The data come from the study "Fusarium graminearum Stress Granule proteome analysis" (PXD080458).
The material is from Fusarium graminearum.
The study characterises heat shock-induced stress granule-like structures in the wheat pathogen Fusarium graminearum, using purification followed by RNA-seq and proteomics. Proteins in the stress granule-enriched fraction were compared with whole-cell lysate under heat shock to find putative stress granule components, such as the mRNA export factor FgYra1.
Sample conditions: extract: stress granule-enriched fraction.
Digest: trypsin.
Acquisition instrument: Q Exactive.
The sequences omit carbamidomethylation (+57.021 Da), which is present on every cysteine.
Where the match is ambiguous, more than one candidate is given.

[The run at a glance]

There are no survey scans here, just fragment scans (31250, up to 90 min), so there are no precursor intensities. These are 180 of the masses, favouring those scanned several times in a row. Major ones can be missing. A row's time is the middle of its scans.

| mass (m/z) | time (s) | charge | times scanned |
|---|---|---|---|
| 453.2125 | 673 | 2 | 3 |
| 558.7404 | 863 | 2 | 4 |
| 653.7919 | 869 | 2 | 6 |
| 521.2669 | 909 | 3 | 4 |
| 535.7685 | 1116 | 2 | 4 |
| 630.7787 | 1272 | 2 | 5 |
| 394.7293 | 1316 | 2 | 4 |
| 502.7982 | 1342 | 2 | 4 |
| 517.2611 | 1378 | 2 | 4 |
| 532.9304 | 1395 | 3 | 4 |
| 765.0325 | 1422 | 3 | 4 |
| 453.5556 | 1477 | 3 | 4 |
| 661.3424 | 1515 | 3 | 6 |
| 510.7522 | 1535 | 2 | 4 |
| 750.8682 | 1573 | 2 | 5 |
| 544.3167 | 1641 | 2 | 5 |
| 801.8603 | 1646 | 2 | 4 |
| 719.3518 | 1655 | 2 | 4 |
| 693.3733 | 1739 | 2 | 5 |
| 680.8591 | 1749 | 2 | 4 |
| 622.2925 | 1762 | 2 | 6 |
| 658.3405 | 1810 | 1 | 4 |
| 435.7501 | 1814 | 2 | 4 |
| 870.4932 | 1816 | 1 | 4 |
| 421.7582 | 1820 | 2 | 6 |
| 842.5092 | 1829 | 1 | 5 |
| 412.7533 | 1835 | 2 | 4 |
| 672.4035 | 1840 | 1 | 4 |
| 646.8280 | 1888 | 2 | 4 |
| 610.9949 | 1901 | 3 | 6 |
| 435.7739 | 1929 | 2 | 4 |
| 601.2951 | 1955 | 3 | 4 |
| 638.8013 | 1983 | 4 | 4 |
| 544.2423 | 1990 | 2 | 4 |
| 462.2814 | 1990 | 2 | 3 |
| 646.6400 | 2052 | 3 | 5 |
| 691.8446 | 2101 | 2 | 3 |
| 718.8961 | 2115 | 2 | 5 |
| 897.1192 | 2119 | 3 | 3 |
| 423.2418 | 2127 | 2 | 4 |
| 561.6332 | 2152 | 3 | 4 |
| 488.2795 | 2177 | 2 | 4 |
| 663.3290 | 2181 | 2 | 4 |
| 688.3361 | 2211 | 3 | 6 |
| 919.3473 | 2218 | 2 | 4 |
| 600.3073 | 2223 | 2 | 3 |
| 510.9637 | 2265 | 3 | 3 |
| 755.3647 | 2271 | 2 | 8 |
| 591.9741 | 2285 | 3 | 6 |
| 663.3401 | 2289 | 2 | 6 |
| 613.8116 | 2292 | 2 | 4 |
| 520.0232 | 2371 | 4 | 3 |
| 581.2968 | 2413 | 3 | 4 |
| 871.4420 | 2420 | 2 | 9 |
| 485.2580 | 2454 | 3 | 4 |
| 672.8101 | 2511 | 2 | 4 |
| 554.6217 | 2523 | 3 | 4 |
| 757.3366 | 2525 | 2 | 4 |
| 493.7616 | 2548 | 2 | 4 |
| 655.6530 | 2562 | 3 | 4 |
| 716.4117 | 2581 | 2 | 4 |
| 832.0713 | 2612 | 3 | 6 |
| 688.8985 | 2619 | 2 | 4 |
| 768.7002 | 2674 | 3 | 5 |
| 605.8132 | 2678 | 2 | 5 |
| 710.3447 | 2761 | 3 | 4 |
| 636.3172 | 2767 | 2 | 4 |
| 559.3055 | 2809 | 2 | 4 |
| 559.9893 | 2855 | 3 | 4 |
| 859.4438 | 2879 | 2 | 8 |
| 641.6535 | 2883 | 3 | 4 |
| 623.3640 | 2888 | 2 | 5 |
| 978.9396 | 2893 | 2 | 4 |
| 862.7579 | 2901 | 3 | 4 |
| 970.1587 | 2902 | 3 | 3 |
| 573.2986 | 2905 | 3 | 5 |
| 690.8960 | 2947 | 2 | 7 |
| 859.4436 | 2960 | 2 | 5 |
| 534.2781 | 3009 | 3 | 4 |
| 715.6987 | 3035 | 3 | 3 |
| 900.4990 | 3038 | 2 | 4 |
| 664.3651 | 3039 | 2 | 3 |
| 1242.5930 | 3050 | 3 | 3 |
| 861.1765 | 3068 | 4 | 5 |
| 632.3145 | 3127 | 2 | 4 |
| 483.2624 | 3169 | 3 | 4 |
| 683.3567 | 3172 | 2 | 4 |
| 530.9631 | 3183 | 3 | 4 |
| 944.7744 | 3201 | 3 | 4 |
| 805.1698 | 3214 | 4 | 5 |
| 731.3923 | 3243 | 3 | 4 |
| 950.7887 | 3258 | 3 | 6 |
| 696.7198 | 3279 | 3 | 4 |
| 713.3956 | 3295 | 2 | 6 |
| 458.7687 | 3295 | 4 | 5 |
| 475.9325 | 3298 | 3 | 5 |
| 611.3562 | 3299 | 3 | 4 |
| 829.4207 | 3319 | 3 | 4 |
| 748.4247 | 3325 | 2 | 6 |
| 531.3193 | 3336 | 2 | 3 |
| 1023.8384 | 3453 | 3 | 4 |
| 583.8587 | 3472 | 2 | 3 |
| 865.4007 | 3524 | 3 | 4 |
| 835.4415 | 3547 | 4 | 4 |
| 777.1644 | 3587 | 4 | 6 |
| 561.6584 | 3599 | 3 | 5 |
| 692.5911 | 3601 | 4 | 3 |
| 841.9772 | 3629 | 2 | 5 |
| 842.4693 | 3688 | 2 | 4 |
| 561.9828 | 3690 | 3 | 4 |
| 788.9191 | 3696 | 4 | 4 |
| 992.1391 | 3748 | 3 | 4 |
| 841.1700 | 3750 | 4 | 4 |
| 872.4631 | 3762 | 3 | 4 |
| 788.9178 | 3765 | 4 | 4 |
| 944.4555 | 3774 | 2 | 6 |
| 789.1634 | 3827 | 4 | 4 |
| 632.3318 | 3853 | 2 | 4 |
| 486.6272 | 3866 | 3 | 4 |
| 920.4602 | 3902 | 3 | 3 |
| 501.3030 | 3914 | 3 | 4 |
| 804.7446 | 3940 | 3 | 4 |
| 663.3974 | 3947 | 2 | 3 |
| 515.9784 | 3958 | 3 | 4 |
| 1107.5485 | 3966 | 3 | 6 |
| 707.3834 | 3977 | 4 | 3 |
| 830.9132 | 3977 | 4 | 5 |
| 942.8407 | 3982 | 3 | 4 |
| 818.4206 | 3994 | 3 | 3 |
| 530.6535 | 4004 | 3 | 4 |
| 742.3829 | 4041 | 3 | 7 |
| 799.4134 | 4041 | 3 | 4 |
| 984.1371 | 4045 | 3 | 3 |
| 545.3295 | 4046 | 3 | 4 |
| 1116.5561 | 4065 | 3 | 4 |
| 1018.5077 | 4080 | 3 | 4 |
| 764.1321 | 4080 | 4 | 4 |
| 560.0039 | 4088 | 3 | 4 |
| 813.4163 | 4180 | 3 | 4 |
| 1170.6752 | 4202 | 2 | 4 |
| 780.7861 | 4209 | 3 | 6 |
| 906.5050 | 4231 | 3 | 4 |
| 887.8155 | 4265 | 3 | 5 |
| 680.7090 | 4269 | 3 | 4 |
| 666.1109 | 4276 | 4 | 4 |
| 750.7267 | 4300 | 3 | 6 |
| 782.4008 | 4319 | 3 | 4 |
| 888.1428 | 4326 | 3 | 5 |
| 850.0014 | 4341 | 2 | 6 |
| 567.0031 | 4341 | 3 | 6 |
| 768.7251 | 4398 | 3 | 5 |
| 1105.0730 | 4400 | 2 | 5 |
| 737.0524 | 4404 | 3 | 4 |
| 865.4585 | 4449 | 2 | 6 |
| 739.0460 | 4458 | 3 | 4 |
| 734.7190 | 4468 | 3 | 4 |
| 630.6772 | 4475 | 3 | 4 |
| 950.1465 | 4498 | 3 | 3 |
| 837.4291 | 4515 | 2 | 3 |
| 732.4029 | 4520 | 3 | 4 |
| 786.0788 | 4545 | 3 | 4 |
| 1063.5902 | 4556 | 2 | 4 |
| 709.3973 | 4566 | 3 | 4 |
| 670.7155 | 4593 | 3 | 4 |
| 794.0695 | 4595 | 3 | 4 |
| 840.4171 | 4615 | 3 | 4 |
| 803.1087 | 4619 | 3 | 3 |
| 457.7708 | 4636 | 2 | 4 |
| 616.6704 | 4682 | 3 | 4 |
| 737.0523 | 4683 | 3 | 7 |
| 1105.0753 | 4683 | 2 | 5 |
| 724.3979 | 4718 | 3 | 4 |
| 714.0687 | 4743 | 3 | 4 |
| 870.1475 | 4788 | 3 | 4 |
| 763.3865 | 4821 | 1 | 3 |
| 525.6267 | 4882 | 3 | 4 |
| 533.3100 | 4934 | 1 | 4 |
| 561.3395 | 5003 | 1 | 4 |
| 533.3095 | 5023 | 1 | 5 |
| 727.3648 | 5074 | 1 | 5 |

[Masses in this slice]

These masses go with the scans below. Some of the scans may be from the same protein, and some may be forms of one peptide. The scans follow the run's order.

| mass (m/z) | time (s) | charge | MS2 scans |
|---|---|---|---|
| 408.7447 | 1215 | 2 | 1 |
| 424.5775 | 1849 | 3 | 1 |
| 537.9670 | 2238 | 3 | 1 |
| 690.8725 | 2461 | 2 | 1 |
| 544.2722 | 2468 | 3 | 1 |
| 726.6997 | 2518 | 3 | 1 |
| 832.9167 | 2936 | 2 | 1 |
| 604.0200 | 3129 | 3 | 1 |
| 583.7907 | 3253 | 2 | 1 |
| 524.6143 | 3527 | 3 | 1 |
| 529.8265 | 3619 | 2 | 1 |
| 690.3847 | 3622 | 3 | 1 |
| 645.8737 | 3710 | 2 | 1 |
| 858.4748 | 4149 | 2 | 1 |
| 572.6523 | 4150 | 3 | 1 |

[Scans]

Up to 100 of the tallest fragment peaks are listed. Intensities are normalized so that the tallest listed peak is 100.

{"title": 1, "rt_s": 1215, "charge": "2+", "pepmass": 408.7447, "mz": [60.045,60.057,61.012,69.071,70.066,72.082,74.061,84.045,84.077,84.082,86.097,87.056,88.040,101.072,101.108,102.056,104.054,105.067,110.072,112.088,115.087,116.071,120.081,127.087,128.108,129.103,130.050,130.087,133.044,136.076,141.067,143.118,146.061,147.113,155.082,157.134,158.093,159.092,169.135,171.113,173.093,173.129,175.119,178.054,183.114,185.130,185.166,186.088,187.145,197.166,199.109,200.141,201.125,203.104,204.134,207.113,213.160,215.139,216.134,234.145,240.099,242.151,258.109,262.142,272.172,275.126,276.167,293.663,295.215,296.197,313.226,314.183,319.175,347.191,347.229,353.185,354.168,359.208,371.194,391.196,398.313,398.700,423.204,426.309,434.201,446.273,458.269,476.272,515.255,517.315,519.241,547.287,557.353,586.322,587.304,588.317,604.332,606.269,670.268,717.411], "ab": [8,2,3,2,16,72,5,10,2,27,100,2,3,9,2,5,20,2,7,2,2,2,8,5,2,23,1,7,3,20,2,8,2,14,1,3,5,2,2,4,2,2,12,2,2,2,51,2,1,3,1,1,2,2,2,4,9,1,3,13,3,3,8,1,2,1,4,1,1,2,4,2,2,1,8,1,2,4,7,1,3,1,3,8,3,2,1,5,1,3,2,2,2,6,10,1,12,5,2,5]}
Plausible peptides: {"VIQELSK": "near certain, 98%"}
From: Phosphoinositide phospholipase C (FUG_LOCUS103893, A0A679NXT3, Gibberella zeae)
Fragment matches:
mz,ion
60.045,imm. S
72.082,imm. V
84.045,imm. E-H2O
84.082,imm. K-NH3
86.097,imm. L/I
101.072,imm. Q
101.108,imm. K
102.056,imm. E
129.103,y(1)-H2O
130.087,y(1)-NH3
147.113,y(1)
173.129,LS-CO internal
183.114,LS-H2O internal
185.166,a(2)
201.125,LS internal
213.160,b(2)
216.134,y(2)-H2O
234.145,y(2)
240.099,QE-H2O internal
242.151,IQ internal
258.109,QE internal
293.663,y(5)-H2O++
313.226,a(3)
347.229,y(3)
353.185,IQE-H2O internal
359.208,y(6)++
371.194,IQE internal
476.272,y(4)
586.322,y(5)-H2O
587.304,y(5)-NH3
604.332,y(5)
717.411,y(6)

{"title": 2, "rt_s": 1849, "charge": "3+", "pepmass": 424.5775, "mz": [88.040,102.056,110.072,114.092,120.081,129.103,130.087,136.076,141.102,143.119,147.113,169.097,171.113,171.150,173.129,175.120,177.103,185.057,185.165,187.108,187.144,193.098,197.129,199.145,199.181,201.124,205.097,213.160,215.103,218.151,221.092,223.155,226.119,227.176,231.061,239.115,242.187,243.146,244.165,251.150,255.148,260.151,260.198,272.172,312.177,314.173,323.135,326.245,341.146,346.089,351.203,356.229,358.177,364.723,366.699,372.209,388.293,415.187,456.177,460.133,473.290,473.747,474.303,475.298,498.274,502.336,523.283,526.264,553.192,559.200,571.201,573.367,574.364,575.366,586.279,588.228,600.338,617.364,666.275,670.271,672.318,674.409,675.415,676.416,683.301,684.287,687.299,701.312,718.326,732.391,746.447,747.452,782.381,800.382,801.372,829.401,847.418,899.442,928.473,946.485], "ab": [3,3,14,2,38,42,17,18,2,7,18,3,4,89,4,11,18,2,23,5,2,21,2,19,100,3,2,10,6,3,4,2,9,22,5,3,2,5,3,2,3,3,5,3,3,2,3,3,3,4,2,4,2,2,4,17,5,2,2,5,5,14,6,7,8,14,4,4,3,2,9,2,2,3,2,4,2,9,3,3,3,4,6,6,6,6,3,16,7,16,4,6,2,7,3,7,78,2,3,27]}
Plausible peptides: {"LIVVDDDNKLK": "near certain, 99%"}
From: CBS domain-containing protein (FUG_LOCUS237190, A0A4U9ER73, Gibberella zeae)
Fragment matches:
mz,ion
88.040,imm. D
129.103,y(1)-H2O
130.087,y(1)-NH3
147.113,y(1)
199.181,a(2)
227.176,b(2)
242.187,y(2)-H2O
260.198,y(2)
314.173,VVD internal
326.245,b(3)
346.089,DDD internal
356.229,NKL internal
366.699,y(6)++
388.293,y(3)
460.133,DDDN internal
473.747,y(8)++
502.336,y(4)
523.283,y(9)++
600.338,y(5)-NH3
617.364,y(5)
732.391,y(6)
829.401,y(7)-H2O
847.418,y(7)
928.473,y(8)-H2O
946.485,y(8)

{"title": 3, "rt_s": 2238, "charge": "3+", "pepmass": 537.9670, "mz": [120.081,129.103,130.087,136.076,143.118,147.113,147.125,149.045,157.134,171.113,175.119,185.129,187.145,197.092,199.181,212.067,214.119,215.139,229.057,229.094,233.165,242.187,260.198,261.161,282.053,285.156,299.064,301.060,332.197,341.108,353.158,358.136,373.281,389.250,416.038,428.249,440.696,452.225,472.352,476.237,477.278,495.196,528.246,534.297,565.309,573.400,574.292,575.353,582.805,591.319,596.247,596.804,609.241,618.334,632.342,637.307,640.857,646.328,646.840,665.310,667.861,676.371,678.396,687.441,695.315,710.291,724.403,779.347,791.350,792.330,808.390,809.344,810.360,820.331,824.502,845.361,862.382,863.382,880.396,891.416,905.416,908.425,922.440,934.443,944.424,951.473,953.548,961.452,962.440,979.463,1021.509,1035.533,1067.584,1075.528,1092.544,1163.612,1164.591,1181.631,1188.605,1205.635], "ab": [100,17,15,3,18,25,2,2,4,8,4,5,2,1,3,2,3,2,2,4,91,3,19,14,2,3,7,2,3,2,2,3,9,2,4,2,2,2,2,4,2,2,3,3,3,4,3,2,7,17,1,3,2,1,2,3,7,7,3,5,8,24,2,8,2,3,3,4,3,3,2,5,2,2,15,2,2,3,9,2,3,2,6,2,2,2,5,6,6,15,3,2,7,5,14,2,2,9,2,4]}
Plausible peptides: {"FIAVNNEHNTVLLK": "near certain, 99%"}
From: CBS domain-containing protein (FUG_LOCUS237190, A0A4U9ER73, Gibberella zeae)
Fragment matches:
mz,ion
120.081,imm. F
129.103,y(1)-H2O
130.087,y(1)-NH3
143.118,AV-CO internal
147.113,y(1)
157.134,IA-CO internal
171.113,AV internal
185.129,IA internal
187.145,y(3)++
214.119,VN internal
229.094,NN internal
233.165,a(2)
242.187,y(2)-H2O
260.198,y(2)
261.161,b(2)
285.156,AVN internal
332.197,b(3)
353.158,HNT internal
358.136,NNE internal
373.281,y(3)
428.249,NTVL internal
452.225,HNTV internal
472.352,y(4)
477.278,y(8)++
495.196,NNEH internal
534.297,y(9)++
573.400,y(5)
582.805,y(10)-NH3++
591.319,y(10)++
632.342,y(11)-NH3++
640.857,y(11)++
667.861,y(12)-NH3++
676.371,y(12)++
687.441,y(6)
724.403,y(13)-NH3++
824.502,y(7)
908.425,b(8)-NH3
953.548,y(8)
1067.584,y(9)
1163.612,y(10)-H2O
1181.631,y(10)

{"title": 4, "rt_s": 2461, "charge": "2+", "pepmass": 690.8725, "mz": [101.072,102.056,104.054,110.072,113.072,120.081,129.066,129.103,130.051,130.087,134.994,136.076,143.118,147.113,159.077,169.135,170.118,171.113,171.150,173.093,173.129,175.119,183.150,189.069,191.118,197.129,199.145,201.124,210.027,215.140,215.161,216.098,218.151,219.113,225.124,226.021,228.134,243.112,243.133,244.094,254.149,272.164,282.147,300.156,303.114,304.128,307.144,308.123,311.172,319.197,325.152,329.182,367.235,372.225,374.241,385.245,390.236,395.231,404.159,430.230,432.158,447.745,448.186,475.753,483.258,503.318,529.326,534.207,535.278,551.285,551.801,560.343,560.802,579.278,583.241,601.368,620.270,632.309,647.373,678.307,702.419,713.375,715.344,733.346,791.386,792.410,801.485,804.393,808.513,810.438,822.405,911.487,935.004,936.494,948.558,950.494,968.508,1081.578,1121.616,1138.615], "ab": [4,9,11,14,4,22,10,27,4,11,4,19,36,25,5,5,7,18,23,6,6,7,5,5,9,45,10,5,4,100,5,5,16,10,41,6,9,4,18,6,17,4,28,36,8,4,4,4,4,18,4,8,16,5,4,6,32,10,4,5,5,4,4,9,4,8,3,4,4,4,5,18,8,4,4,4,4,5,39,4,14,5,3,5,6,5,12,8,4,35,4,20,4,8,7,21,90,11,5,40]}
Plausible peptides: {"EIGLGTYSGIATAK": "near certain, 99%"}
From: CBS domain-containing protein (FUG_LOCUS237190, A0A4U9ER73, Gibberella zeae)
Fragment matches:
mz,ion
102.056,a(1)
129.103,y(1)-H2O
130.087,y(1)-NH3
136.076,imm. Y
143.118,IG-CO internal
147.113,y(1)
159.077,GT internal
171.113,IG internal
173.093,AT internal
201.124,y(2)-NH3
215.140,a(2)
218.151,y(2)
225.124,b(2)-H2O
228.134,GLG internal
243.133,b(2)
272.164,a(3)
282.147,b(3)-H2O
300.156,b(3)
308.123,YSG internal
319.197,y(3)
329.182,GLGT internal
372.225,y(4)-H2O
390.236,y(4)
395.231,b(4)-H2O
475.753,y(10)-H2O++
503.318,y(5)
560.343,y(6)
560.802,y(12)-H2O++
647.373,y(7)
810.438,y(8)
911.487,y(9)
950.494,y(10)-H2O
968.508,y(10)
1138.615,y(12)
Likely also present: MGNEFVTVQNLK, 2+, precursor 690.35. Ions: b(2) 189.069, b(3) 303.114, y(3) 374.241, b(4) 432.158, y(5) 601.368, y(6) 702.419, y(7) 801.485, y(8) 948.558

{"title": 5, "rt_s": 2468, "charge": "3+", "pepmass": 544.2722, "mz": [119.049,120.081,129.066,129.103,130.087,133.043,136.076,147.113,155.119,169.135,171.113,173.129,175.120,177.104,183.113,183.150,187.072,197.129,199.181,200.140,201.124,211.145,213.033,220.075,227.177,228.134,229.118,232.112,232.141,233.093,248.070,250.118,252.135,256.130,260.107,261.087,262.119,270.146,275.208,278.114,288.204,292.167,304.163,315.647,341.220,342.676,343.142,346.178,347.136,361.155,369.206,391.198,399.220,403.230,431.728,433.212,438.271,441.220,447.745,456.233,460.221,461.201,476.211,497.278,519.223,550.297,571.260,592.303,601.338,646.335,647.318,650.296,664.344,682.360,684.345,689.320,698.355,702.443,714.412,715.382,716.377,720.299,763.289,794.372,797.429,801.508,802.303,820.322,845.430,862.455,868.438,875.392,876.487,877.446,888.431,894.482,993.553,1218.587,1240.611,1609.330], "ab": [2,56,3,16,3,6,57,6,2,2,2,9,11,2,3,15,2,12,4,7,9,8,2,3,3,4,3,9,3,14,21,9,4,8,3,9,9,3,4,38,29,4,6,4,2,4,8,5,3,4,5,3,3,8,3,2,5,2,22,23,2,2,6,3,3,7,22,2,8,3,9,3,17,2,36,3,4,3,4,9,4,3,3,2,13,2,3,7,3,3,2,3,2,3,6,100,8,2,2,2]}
Plausible peptides: {"YNISCVPIIDSHGR": "near certain, 99%"}
From: CBS domain-containing protein (FUG_LOCUS237190, A0A4U9ER73, Gibberella zeae)
Fragment matches:
mz,ion
133.043,imm. C(cam)
136.076,imm. Y
169.135,VP-CO internal
173.129,IS-CO internal
175.120,y(1)
183.113,IS-H2O internal
183.150,PI-CO internal
197.129,VP internal
199.181,II-CO internal
200.140,NI-CO internal
201.124,IS internal
211.145,PI internal
220.075,SC-CO internal
227.177,II internal
228.134,NI internal
229.118,ID internal
232.141,y(2)
248.070,SC internal
250.118,a(2)
260.107,b(2)-H2O
261.087,b(2)-NH3
278.114,b(2)
342.676,y(6)++
343.142,ISC-H2O internal
361.155,ISC internal
391.198,b(3)
399.220,y(7)++
447.745,y(8)++
456.233,y(4)
460.221,b(4)-H2O
461.201,b(4)-NH3
497.278,y(9)++
571.260,y(5)
684.345,y(6)
720.299,b(6)-NH3
797.429,y(7)
894.482,y(8)
993.553,y(9)
1240.611,y(11)

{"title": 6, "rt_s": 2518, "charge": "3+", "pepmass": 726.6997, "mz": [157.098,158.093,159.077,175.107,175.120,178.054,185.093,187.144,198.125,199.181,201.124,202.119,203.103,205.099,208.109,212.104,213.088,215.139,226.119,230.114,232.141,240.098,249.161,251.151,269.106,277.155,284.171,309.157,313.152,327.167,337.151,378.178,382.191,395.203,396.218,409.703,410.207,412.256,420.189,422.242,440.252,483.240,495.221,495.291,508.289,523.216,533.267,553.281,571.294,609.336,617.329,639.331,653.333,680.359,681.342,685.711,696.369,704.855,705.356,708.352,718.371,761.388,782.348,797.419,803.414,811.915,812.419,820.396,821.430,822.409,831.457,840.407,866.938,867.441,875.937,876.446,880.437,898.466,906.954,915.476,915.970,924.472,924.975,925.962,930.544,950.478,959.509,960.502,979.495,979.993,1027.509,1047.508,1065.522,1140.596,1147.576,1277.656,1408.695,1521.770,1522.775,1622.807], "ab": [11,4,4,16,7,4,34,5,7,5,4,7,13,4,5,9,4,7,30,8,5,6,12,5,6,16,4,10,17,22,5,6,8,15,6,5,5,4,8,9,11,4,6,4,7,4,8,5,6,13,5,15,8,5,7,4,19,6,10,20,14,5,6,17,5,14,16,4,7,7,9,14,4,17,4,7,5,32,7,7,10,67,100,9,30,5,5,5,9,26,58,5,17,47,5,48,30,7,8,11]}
Plausible peptides: {"TTQPQTIMHLETTSTIYGR": "near certain, 99%"}
From: amidase (FUG_LOCUS211647, A0A4U9F814, Gibberella zeae)
Fragment matches:
mz,ion
158.093,y(1)-NH3
175.107,a(2)
175.120,y(1)
185.093,b(2)-H2O
187.144,TI-CO internal
198.125,QP-CO internal
202.119,TQ-CO internal
203.103,b(2)
212.104,TQ-H2O internal
215.139,TI internal
226.119,QP internal
230.114,TQ internal
232.141,y(2)
249.161,IY-CO internal
251.151,HL internal
269.106,MH internal
277.155,IY internal
309.157,TQP-H2O internal
313.152,b(3)-H2O
327.167,TQP internal
378.178,y(3)-NH3
382.191,IMH internal
395.203,y(3)
410.207,b(4)-H2O
440.252,PQTI internal
483.240,TIMH internal
508.289,y(4)
571.294,PQTIM internal
609.336,y(5)
639.331,y(11)++
696.369,y(6)
704.855,y(12)++
705.356,y(12)++ isotope
708.352,PQTIMH internal
761.388,y(13)++
797.419,y(7)
811.915,y(14)++
812.419,y(14)++ isotope
866.938,y(15)-H2O++
867.441,y(15)-NH3++
898.466,y(8)
915.476,y(16)-H2O++
915.970,y(16)-H2O++ isotope
924.472,y(16)++
924.975,y(16)++ isotope
979.495,y(17)-H2O++
979.993,y(17)-NH3++
1027.509,y(9)
1140.596,y(10)
1277.656,y(11)
1408.695,y(12)
1521.770,y(13)
1522.775,y(13) isotope

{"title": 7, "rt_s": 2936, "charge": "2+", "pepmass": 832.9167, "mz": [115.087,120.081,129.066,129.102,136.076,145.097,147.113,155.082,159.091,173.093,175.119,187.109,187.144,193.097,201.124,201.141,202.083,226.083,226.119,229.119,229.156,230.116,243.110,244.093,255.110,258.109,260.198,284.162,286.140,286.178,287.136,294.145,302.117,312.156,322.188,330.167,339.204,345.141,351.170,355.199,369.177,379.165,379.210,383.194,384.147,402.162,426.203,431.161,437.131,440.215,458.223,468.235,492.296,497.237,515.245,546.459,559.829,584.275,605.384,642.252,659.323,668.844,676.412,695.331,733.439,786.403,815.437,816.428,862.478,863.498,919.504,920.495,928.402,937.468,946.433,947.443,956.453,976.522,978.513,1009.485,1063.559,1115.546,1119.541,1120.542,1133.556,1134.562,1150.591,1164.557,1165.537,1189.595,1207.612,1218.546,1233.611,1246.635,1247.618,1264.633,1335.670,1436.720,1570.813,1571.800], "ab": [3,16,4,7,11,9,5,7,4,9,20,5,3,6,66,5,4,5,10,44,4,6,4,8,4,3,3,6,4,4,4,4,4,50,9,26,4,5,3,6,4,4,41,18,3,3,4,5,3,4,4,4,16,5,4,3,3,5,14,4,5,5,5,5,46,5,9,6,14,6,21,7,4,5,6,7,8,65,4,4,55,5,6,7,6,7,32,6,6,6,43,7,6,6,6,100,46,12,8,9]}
Plausible peptides: {"DLTAGGSSGGEGALLGFR": "near certain, 99%"}
From: amidase (FUG_LOCUS211647, A0A4U9F814, Gibberella zeae)
Fragment matches:
mz,ion
120.081,imm. F
129.066,AG internal
145.097,TA-CO internal
155.082,TA-H2O internal
173.093,TA internal
175.119,y(1)
201.124,a(2)
202.083,GGS internal
226.083,GGE-H2O internal
229.119,b(2)
230.116,TAG internal
244.093,GGE internal
258.109,EGA internal
286.178,LTA internal
287.136,TAGG internal
312.156,b(3)-H2O
322.188,y(2)
330.167,b(3)
379.210,y(3)
383.194,b(4)-H2O
440.215,b(5)-H2O
458.223,b(5)
492.296,y(4)
497.237,b(6)-H2O
515.245,b(6)
584.275,b(7)-H2O
605.384,y(5)
676.412,y(6)
733.439,y(7)
862.478,y(8)
919.504,y(9)
976.522,y(10)
1063.559,y(11)
1133.556,y(12)-NH3
1134.562,y(12)-NH3 isotope
1150.591,y(12)
1189.595,y(13)-H2O
1207.612,y(13)
1264.633,y(14)
1335.670,y(15)
1436.720,y(16)

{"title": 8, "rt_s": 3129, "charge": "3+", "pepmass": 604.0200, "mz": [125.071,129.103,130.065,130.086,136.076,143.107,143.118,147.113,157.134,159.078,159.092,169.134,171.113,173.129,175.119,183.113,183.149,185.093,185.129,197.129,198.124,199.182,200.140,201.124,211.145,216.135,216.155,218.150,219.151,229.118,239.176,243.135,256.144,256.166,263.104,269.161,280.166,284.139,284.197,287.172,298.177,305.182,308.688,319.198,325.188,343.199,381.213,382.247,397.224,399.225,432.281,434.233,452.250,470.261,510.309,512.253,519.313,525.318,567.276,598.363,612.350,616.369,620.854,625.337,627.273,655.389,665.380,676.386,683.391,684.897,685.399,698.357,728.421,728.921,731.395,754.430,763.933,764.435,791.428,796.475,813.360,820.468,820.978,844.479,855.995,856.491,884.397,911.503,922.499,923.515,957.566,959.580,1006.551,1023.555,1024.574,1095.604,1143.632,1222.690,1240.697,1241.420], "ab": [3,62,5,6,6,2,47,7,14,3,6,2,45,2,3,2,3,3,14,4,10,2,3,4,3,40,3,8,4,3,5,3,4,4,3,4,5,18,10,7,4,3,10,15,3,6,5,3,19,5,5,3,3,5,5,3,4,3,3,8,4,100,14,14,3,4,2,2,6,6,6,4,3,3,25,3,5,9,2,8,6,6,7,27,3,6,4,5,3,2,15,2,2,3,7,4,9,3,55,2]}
Plausible peptides: {"VALASKPWLLDPSLTAK": "near certain, 99%"}
From: amidase (FUG_LOCUS211647, A0A4U9F814, Gibberella zeae)
Fragment matches:
mz,ion
129.103,y(1)-H2O
130.086,y(1)-NH3
143.118,a(2)
147.113,y(1)
157.134,AL-CO internal
159.078,AS internal
159.092,imm. W
171.113,b(2)
185.093,PS internal
185.129,AL internal
198.124,SK-H2O internal
200.140,y(2)-H2O
201.124,y(2)-NH3
216.135,SK internal
218.150,y(2)
229.118,LD internal
256.144,PW-CO internal
256.166,ALA internal
269.161,ASK-H2O internal
280.166,PSL-H2O internal
284.139,PW internal
284.197,b(3)
287.172,ASK internal
298.177,PSL internal
308.688,y(6)++
319.198,y(3)
343.199,ALAS internal
397.224,PWL internal
399.225,PSLT internal
432.281,y(4)
470.261,PSLTA internal
510.309,PWLL internal
519.313,y(5)
525.318,KPWL internal
598.363,y(6)-H2O
616.369,y(6)
620.854,y(11)++
625.337,PWLLD internal
676.386,y(12)-NH3++
684.897,y(12)++
685.399,y(12)++ isotope
728.421,y(13)++
728.921,y(13)++ isotope
731.395,y(7)
763.933,y(14)++
820.468,y(15)++
844.479,y(8)
855.995,y(16)++
957.566,y(9)
1143.632,y(10)
1222.690,y(11)-H2O
1240.697,y(11)

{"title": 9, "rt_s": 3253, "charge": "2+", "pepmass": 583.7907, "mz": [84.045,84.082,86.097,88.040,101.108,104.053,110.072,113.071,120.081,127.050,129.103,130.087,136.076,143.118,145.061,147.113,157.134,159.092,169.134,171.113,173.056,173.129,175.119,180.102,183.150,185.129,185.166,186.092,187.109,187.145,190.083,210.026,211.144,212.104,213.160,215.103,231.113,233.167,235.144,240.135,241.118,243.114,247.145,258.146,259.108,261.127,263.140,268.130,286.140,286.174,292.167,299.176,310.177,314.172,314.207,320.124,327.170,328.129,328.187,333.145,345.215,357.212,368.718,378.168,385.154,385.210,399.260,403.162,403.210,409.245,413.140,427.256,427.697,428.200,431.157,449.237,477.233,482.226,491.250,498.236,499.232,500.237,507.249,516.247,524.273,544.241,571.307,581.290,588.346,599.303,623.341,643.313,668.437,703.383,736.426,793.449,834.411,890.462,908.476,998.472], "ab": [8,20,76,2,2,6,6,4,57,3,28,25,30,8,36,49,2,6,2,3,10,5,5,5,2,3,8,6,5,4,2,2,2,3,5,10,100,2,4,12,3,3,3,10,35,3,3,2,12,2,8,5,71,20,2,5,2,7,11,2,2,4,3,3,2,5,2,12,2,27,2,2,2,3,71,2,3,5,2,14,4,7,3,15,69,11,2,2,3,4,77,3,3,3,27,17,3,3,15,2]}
Plausible peptides: none found

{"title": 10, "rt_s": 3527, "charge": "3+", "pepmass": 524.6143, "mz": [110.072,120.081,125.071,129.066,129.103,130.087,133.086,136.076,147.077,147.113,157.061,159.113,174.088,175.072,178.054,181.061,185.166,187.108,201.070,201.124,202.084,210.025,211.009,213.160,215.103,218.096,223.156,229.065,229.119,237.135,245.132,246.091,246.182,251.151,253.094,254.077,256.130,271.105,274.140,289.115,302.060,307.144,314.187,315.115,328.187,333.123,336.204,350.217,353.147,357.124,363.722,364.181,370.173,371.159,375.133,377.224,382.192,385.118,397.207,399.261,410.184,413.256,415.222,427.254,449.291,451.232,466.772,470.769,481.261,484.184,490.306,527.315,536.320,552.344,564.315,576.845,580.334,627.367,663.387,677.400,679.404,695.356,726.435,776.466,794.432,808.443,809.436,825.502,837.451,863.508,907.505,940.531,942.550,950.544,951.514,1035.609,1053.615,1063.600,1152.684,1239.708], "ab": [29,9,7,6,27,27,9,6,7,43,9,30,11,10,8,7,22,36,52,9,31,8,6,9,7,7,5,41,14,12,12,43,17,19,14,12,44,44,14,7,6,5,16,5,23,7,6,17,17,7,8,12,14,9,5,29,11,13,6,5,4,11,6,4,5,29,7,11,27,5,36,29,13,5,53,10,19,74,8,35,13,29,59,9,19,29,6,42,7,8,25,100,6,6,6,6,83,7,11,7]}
Plausible peptides: {"MNSSVLDVVHLMVK": "near certain, 99%"}
From: CBS domain-containing protein (FUG_LOCUS237190, A0A4U9ER73, Gibberella zeae)
Fragment matches:
mz,ion
110.072,imm. H
129.103,y(1)-H2O
130.087,y(1)-NH3
147.077,SS-CO internal
147.113,y(1)
157.061,SS-H2O internal
159.113,SV-CO internal
174.088,NS-CO internal
175.072,SS internal
185.166,VL-CO internal
187.108,SV internal
201.124,LD-CO internal
202.084,NS internal
213.160,VL internal
215.103,DV internal
218.096,a(2)
223.156,HL-CO internal
229.065,b(2)-NH3
229.119,LD internal
237.135,VH internal
245.132,LM internal
246.091,b(2)
246.182,y(2)
251.151,HL internal
256.130,SSV-H2O internal
271.105,NSS-H2O internal
274.140,SSV internal
289.115,NSS internal
314.187,y(5)++
315.115,b(3)-H2O
328.187,VLD internal
333.123,b(3)
336.204,VVH internal
350.217,VHL internal
363.722,y(6)++
377.224,y(3)
382.192,HLM internal
413.256,y(7)++
415.222,SVLD internal
427.254,VLDV internal
449.291,VVHL internal
451.232,DVVH internal
470.769,y(8)++
481.261,VHLM internal
490.306,y(4)
527.315,y(9)++
576.845,y(10)++
627.367,y(5)
726.435,y(6)
825.502,y(7)
940.531,y(8)
1035.609,y(9)-H2O
1053.615,y(9)
1152.684,y(10)
1239.708,y(11)

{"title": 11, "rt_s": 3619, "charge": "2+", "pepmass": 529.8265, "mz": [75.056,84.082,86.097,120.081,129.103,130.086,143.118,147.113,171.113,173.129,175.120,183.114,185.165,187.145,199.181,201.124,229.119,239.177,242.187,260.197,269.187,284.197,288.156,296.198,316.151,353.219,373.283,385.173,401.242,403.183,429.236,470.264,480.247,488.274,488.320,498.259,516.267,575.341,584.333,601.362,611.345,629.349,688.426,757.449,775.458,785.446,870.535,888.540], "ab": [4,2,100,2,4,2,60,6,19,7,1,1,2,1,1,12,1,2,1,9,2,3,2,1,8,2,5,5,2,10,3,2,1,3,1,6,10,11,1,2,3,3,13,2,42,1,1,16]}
Plausible peptides: {"GIISLSDILK": "near certain, 99%"}
From: CBS domain-containing protein (FUG_LOCUS237190, A0A4U9ER73, Gibberella zeae)
Fragment matches:
mz,ion
84.082,imm. K-NH3
86.097,imm. L/I
129.103,y(1)-H2O
130.086,y(1)-NH3
143.118,a(2)
147.113,y(1)
171.113,b(2)
173.129,IS-CO internal
183.114,IS-H2O internal
201.124,IS internal
229.119,DI internal
242.187,y(2)-H2O
260.197,y(2)
284.197,b(3)
288.156,SLS internal
316.151,LSD internal
353.219,b(4)-H2O
373.283,y(3)
401.242,ISLS internal
403.183,SLSD internal
429.236,LSDI internal
575.341,y(5)
688.426,y(6)
757.449,y(7)-H2O
775.458,y(7)
870.535,y(8)-H2O
888.540,y(8)

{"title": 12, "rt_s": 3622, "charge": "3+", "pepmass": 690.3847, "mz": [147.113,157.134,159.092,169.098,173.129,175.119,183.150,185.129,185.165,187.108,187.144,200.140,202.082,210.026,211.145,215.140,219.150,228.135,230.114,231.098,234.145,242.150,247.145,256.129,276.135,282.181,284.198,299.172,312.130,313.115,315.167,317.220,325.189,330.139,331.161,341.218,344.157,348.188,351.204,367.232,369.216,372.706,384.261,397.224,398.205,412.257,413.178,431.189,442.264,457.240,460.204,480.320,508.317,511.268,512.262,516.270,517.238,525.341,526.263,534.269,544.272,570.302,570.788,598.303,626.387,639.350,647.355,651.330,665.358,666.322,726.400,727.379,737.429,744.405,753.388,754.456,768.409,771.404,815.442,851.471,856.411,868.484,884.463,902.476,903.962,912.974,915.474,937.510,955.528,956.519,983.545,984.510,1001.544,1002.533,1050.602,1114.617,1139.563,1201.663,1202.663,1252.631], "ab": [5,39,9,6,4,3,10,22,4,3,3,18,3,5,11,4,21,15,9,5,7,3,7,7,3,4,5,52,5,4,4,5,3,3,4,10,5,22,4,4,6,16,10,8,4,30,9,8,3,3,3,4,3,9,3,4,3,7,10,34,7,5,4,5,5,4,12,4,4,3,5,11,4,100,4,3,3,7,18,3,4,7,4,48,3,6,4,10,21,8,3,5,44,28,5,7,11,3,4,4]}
Plausible peptides: {"AINILTQNSIVSAPLWNSK": "near certain, 99%"}
From: CBS domain-containing protein (FUG_LOCUS237190, A0A4U9ER73, Gibberella zeae)
Fragment matches:
mz,ion
147.113,y(1)
157.134,a(2)
159.092,imm. W
169.098,AP internal
183.150,PL-CO internal
185.129,b(2)
187.108,VS internal
187.144,LT-CO internal
200.140,IN-CO internal
202.082,NS internal
211.145,PL internal
215.140,LT internal
228.135,IN internal
230.114,TQ internal
234.145,y(2)
256.129,SAP internal
282.181,APL internal
299.172,b(3)
312.130,QNS-H2O internal
315.167,NSI internal
330.139,QNS internal
331.161,y(3)-NH3
341.218,INI internal
344.157,TQN internal
348.188,y(3)
369.216,SAPL internal
372.706,y(6)++
384.261,a(4)
397.224,PLW internal
412.257,b(4)
431.189,TQNS internal
442.264,NILT internal
457.240,LTQN internal
508.317,b(5)-NH3
511.268,PLWN internal
517.238,y(4)-NH3
525.341,b(5)
534.269,y(4)
598.303,PLWNS internal
626.387,b(6)
647.355,y(5)
726.400,y(6)-H2O
727.379,y(6)-NH3
744.405,y(6)
815.442,y(7)
851.471,b(8)-NH3
868.484,b(8)
884.463,y(8)-H2O
902.476,y(8)
937.510,b(9)-H2O
955.528,b(9)
984.510,y(9)-NH3
1001.544,y(9)
1050.602,b(10)-H2O
1201.663,y(11)
1202.663,y(11) isotope

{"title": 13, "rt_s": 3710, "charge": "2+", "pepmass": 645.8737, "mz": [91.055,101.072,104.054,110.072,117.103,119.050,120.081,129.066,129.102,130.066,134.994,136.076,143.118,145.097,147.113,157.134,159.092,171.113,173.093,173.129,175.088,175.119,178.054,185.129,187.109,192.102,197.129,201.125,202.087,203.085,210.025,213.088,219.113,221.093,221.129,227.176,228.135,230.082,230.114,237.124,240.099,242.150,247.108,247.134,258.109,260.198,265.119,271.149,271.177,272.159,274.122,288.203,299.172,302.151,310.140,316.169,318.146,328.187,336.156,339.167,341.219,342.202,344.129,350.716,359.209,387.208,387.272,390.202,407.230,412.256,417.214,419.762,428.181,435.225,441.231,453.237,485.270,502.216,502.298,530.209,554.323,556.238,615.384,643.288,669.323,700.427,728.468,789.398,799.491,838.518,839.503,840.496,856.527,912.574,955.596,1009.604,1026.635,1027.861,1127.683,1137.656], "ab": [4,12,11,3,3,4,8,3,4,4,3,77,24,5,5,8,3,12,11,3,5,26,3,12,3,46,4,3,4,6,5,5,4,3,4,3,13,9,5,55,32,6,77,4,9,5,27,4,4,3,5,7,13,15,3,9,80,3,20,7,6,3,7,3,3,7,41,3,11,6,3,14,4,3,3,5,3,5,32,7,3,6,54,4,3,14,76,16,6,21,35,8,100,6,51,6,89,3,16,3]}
Plausible peptides: {"YTAVQLLDVLR": "near certain, 99%"}
From: amidase (FUG_LOCUS211647, A0A4U9F814, Gibberella zeae)
Fragment matches:
mz,ion
101.072,imm. Q
136.076,imm. Y
143.118,AV-CO internal
145.097,TA-CO internal
171.113,AV internal
173.093,TA internal
175.119,y(1)
227.176,LL internal
228.135,VQ internal
237.124,a(2)
242.150,QL internal
247.108,b(2)-H2O
265.119,b(2)
271.177,y(2)-NH3
272.159,TAV internal
288.203,y(2)
299.172,AVQ internal
318.146,b(3)-H2O
328.187,LDV internal
336.156,b(3)
341.219,VQL internal
342.202,LLD internal
387.272,y(3)
407.230,a(4)
412.256,AVQL internal
417.214,b(4)-H2O
419.762,y(7)-H2O++
435.225,b(4)
485.270,y(4)-NH3
502.298,y(4)
615.384,y(5)
728.468,y(6)
838.518,y(7)-H2O
839.503,y(7)-NH3
856.527,y(7)
955.596,y(8)
1009.604,y(9)-NH3
1026.635,y(9)
1127.683,y(10)

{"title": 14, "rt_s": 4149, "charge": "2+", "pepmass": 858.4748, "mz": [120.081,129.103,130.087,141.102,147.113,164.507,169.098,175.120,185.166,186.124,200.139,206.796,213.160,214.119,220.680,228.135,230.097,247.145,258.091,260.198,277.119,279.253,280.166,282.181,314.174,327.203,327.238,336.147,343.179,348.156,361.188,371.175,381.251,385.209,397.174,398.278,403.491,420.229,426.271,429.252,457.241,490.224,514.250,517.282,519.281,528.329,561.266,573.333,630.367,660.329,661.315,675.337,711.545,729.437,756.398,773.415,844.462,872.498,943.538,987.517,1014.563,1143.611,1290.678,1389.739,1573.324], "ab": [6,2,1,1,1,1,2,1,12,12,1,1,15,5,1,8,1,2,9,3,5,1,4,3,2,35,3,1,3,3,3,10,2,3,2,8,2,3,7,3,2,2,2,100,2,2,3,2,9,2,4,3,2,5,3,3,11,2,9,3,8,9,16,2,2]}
Plausible peptides: {"VLNVFEAVDVIPCIK": "near certain, 99%"}
From: CBS domain-containing protein (FUG_LOCUS237190, A0A4U9ER73, Gibberella zeae)
Fragment matches:
mz,ion
120.081,imm. F
129.103,y(1)-H2O
130.087,y(1)-NH3
147.113,y(1)
185.166,a(2)
186.124,NV-CO internal
200.139,LN-CO internal
213.160,b(2)
214.119,NV internal
228.135,LN internal
230.097,PC-CO internal
247.145,VF internal
258.091,PC internal
260.198,y(2)
277.119,FE internal
314.174,VDV internal
327.203,b(3)
348.156,FEA internal
361.188,NVF internal
371.175,IPC internal
385.209,AVDV internal
398.278,a(4)
420.229,y(3)
426.271,b(4)
517.282,y(4)
630.367,y(5)
729.437,y(6)
756.398,b(7)-NH3
773.415,b(7)
844.462,y(7)
872.498,b(8)
943.538,y(8)
987.517,b(9)
1014.563,y(9)
1143.611,y(10)
1290.678,y(11)
1389.739,y(12)

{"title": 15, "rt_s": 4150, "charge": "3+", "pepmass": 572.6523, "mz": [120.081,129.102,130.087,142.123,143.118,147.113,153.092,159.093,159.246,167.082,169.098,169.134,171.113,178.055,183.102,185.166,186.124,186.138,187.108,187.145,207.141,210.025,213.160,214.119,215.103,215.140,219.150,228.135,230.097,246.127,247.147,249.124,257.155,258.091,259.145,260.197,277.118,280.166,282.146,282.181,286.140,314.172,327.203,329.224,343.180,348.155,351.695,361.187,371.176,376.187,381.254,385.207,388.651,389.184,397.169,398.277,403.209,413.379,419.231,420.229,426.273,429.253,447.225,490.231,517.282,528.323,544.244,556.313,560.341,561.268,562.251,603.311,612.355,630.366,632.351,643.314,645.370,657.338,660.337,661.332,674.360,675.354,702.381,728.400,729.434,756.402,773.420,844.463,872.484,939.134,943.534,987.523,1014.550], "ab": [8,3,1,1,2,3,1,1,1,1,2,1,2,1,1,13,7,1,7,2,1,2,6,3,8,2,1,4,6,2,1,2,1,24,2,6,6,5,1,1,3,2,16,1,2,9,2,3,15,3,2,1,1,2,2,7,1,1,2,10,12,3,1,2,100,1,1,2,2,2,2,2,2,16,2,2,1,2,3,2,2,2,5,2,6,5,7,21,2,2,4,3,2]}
Same neutral mass as scan 14, in a different charge state and at about the same time. The peaks in common include that scan's y(1), y(2), y(3), y(4), y(5), y(6), y(7) and y(8).
Plausible peptides: {"VLNVFEAVDVIPCIK": "near certain, 99%"}
From: CBS domain-containing protein (FUG_LOCUS237190, A0A4U9ER73, Gibberella zeae)
Fragment matches:
mz,ion
120.081,imm. F
129.102,y(1)-H2O
130.087,y(1)-NH3
143.118,AV-CO internal
147.113,y(1)
171.113,AV internal
185.166,a(2)
186.124,NV-CO internal
187.108,VD-CO internal
213.160,b(2)
214.119,NV internal
215.103,VD internal
219.150,VF-CO internal
228.135,LN internal
230.097,PC-CO internal
247.147,VF internal
249.124,FE-CO internal
258.091,PC internal
259.145,y(4)++
260.197,y(2)
277.118,FE internal
286.140,AVD internal
314.172,VDV internal
327.203,b(3)
348.155,FEA internal
361.187,NVF internal
371.176,IPC internal
376.187,VFE internal
385.207,AVDV internal
398.277,a(4)
420.229,y(3)
426.273,b(4)
447.225,VFEA internal
490.231,NVFE internal
517.282,y(4)
556.313,b(5)-NH3
630.366,y(5)
702.381,b(6)
729.434,y(6)
756.402,b(7)-NH3
773.420,b(7)
844.463,y(7)
872.484,b(8)
943.534,y(8)
987.523,b(9)

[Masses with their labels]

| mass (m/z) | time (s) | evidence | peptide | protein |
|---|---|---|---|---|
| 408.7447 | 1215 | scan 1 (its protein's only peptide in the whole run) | VIQELSK | Phosphoinositide phospholipase C (A0A679NXT3) (rests on one peptide) |
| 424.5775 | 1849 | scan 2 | LIVVDDDNKLK | CBS domain-containing protein (A0A4U9ER73) |
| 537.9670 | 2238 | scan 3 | FIAVNNEHNTVLLK | CBS domain-containing protein (A0A4U9ER73) |
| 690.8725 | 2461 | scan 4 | EIGLGTYSGIATAK | CBS domain-containing protein (A0A4U9ER73) |
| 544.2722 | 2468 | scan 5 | YNISCVPIIDSHGR | CBS domain-containing protein (A0A4U9ER73) |
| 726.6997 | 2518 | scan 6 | TTQPQTIMHLETTSTIYGR | amidase (A0A4U9F814) |
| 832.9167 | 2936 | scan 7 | DLTAGGSSGGEGALLGFR | amidase (A0A4U9F814) |
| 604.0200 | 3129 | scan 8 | VALASKPWLLDPSLTAK | amidase (A0A4U9F814) |
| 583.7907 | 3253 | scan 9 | unassigned | - |
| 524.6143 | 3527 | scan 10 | MNSSVLDVVHLMVK | CBS domain-containing protein (A0A4U9ER73) |
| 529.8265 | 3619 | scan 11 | GIISLSDILK | CBS domain-containing protein (A0A4U9ER73) |
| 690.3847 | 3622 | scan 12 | AINILTQNSIVSAPLWNSK | CBS domain-containing protein (A0A4U9ER73) |
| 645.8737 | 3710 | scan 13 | YTAVQLLDVLR | amidase (A0A4U9F814) |
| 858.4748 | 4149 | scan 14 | VLNVFEAVDVIPCIK | CBS domain-containing protein (A0A4U9ER73) |
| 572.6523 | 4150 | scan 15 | VLNVFEAVDVIPCIK | CBS domain-containing protein (A0A4U9ER73) |

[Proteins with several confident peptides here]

- Scans 2, 3, 4, 5, 10, 11, 12, 14 and 15: 8 peptides of CBS domain-containing protein (FUG_LOCUS237190, A0A4U9ER73, Gibberella zeae). These scans cover residues 239-257, 359-372, 377-433 and 482-502 of its 516 residues.
- Scans 6, 7, 8 and 13: 4 peptides of amidase (FUG_LOCUS211647, A0A4U9F814, Gibberella zeae). These scans cover residues 56-66, 170-188, 196-213 and 281-297 of its 538 residues.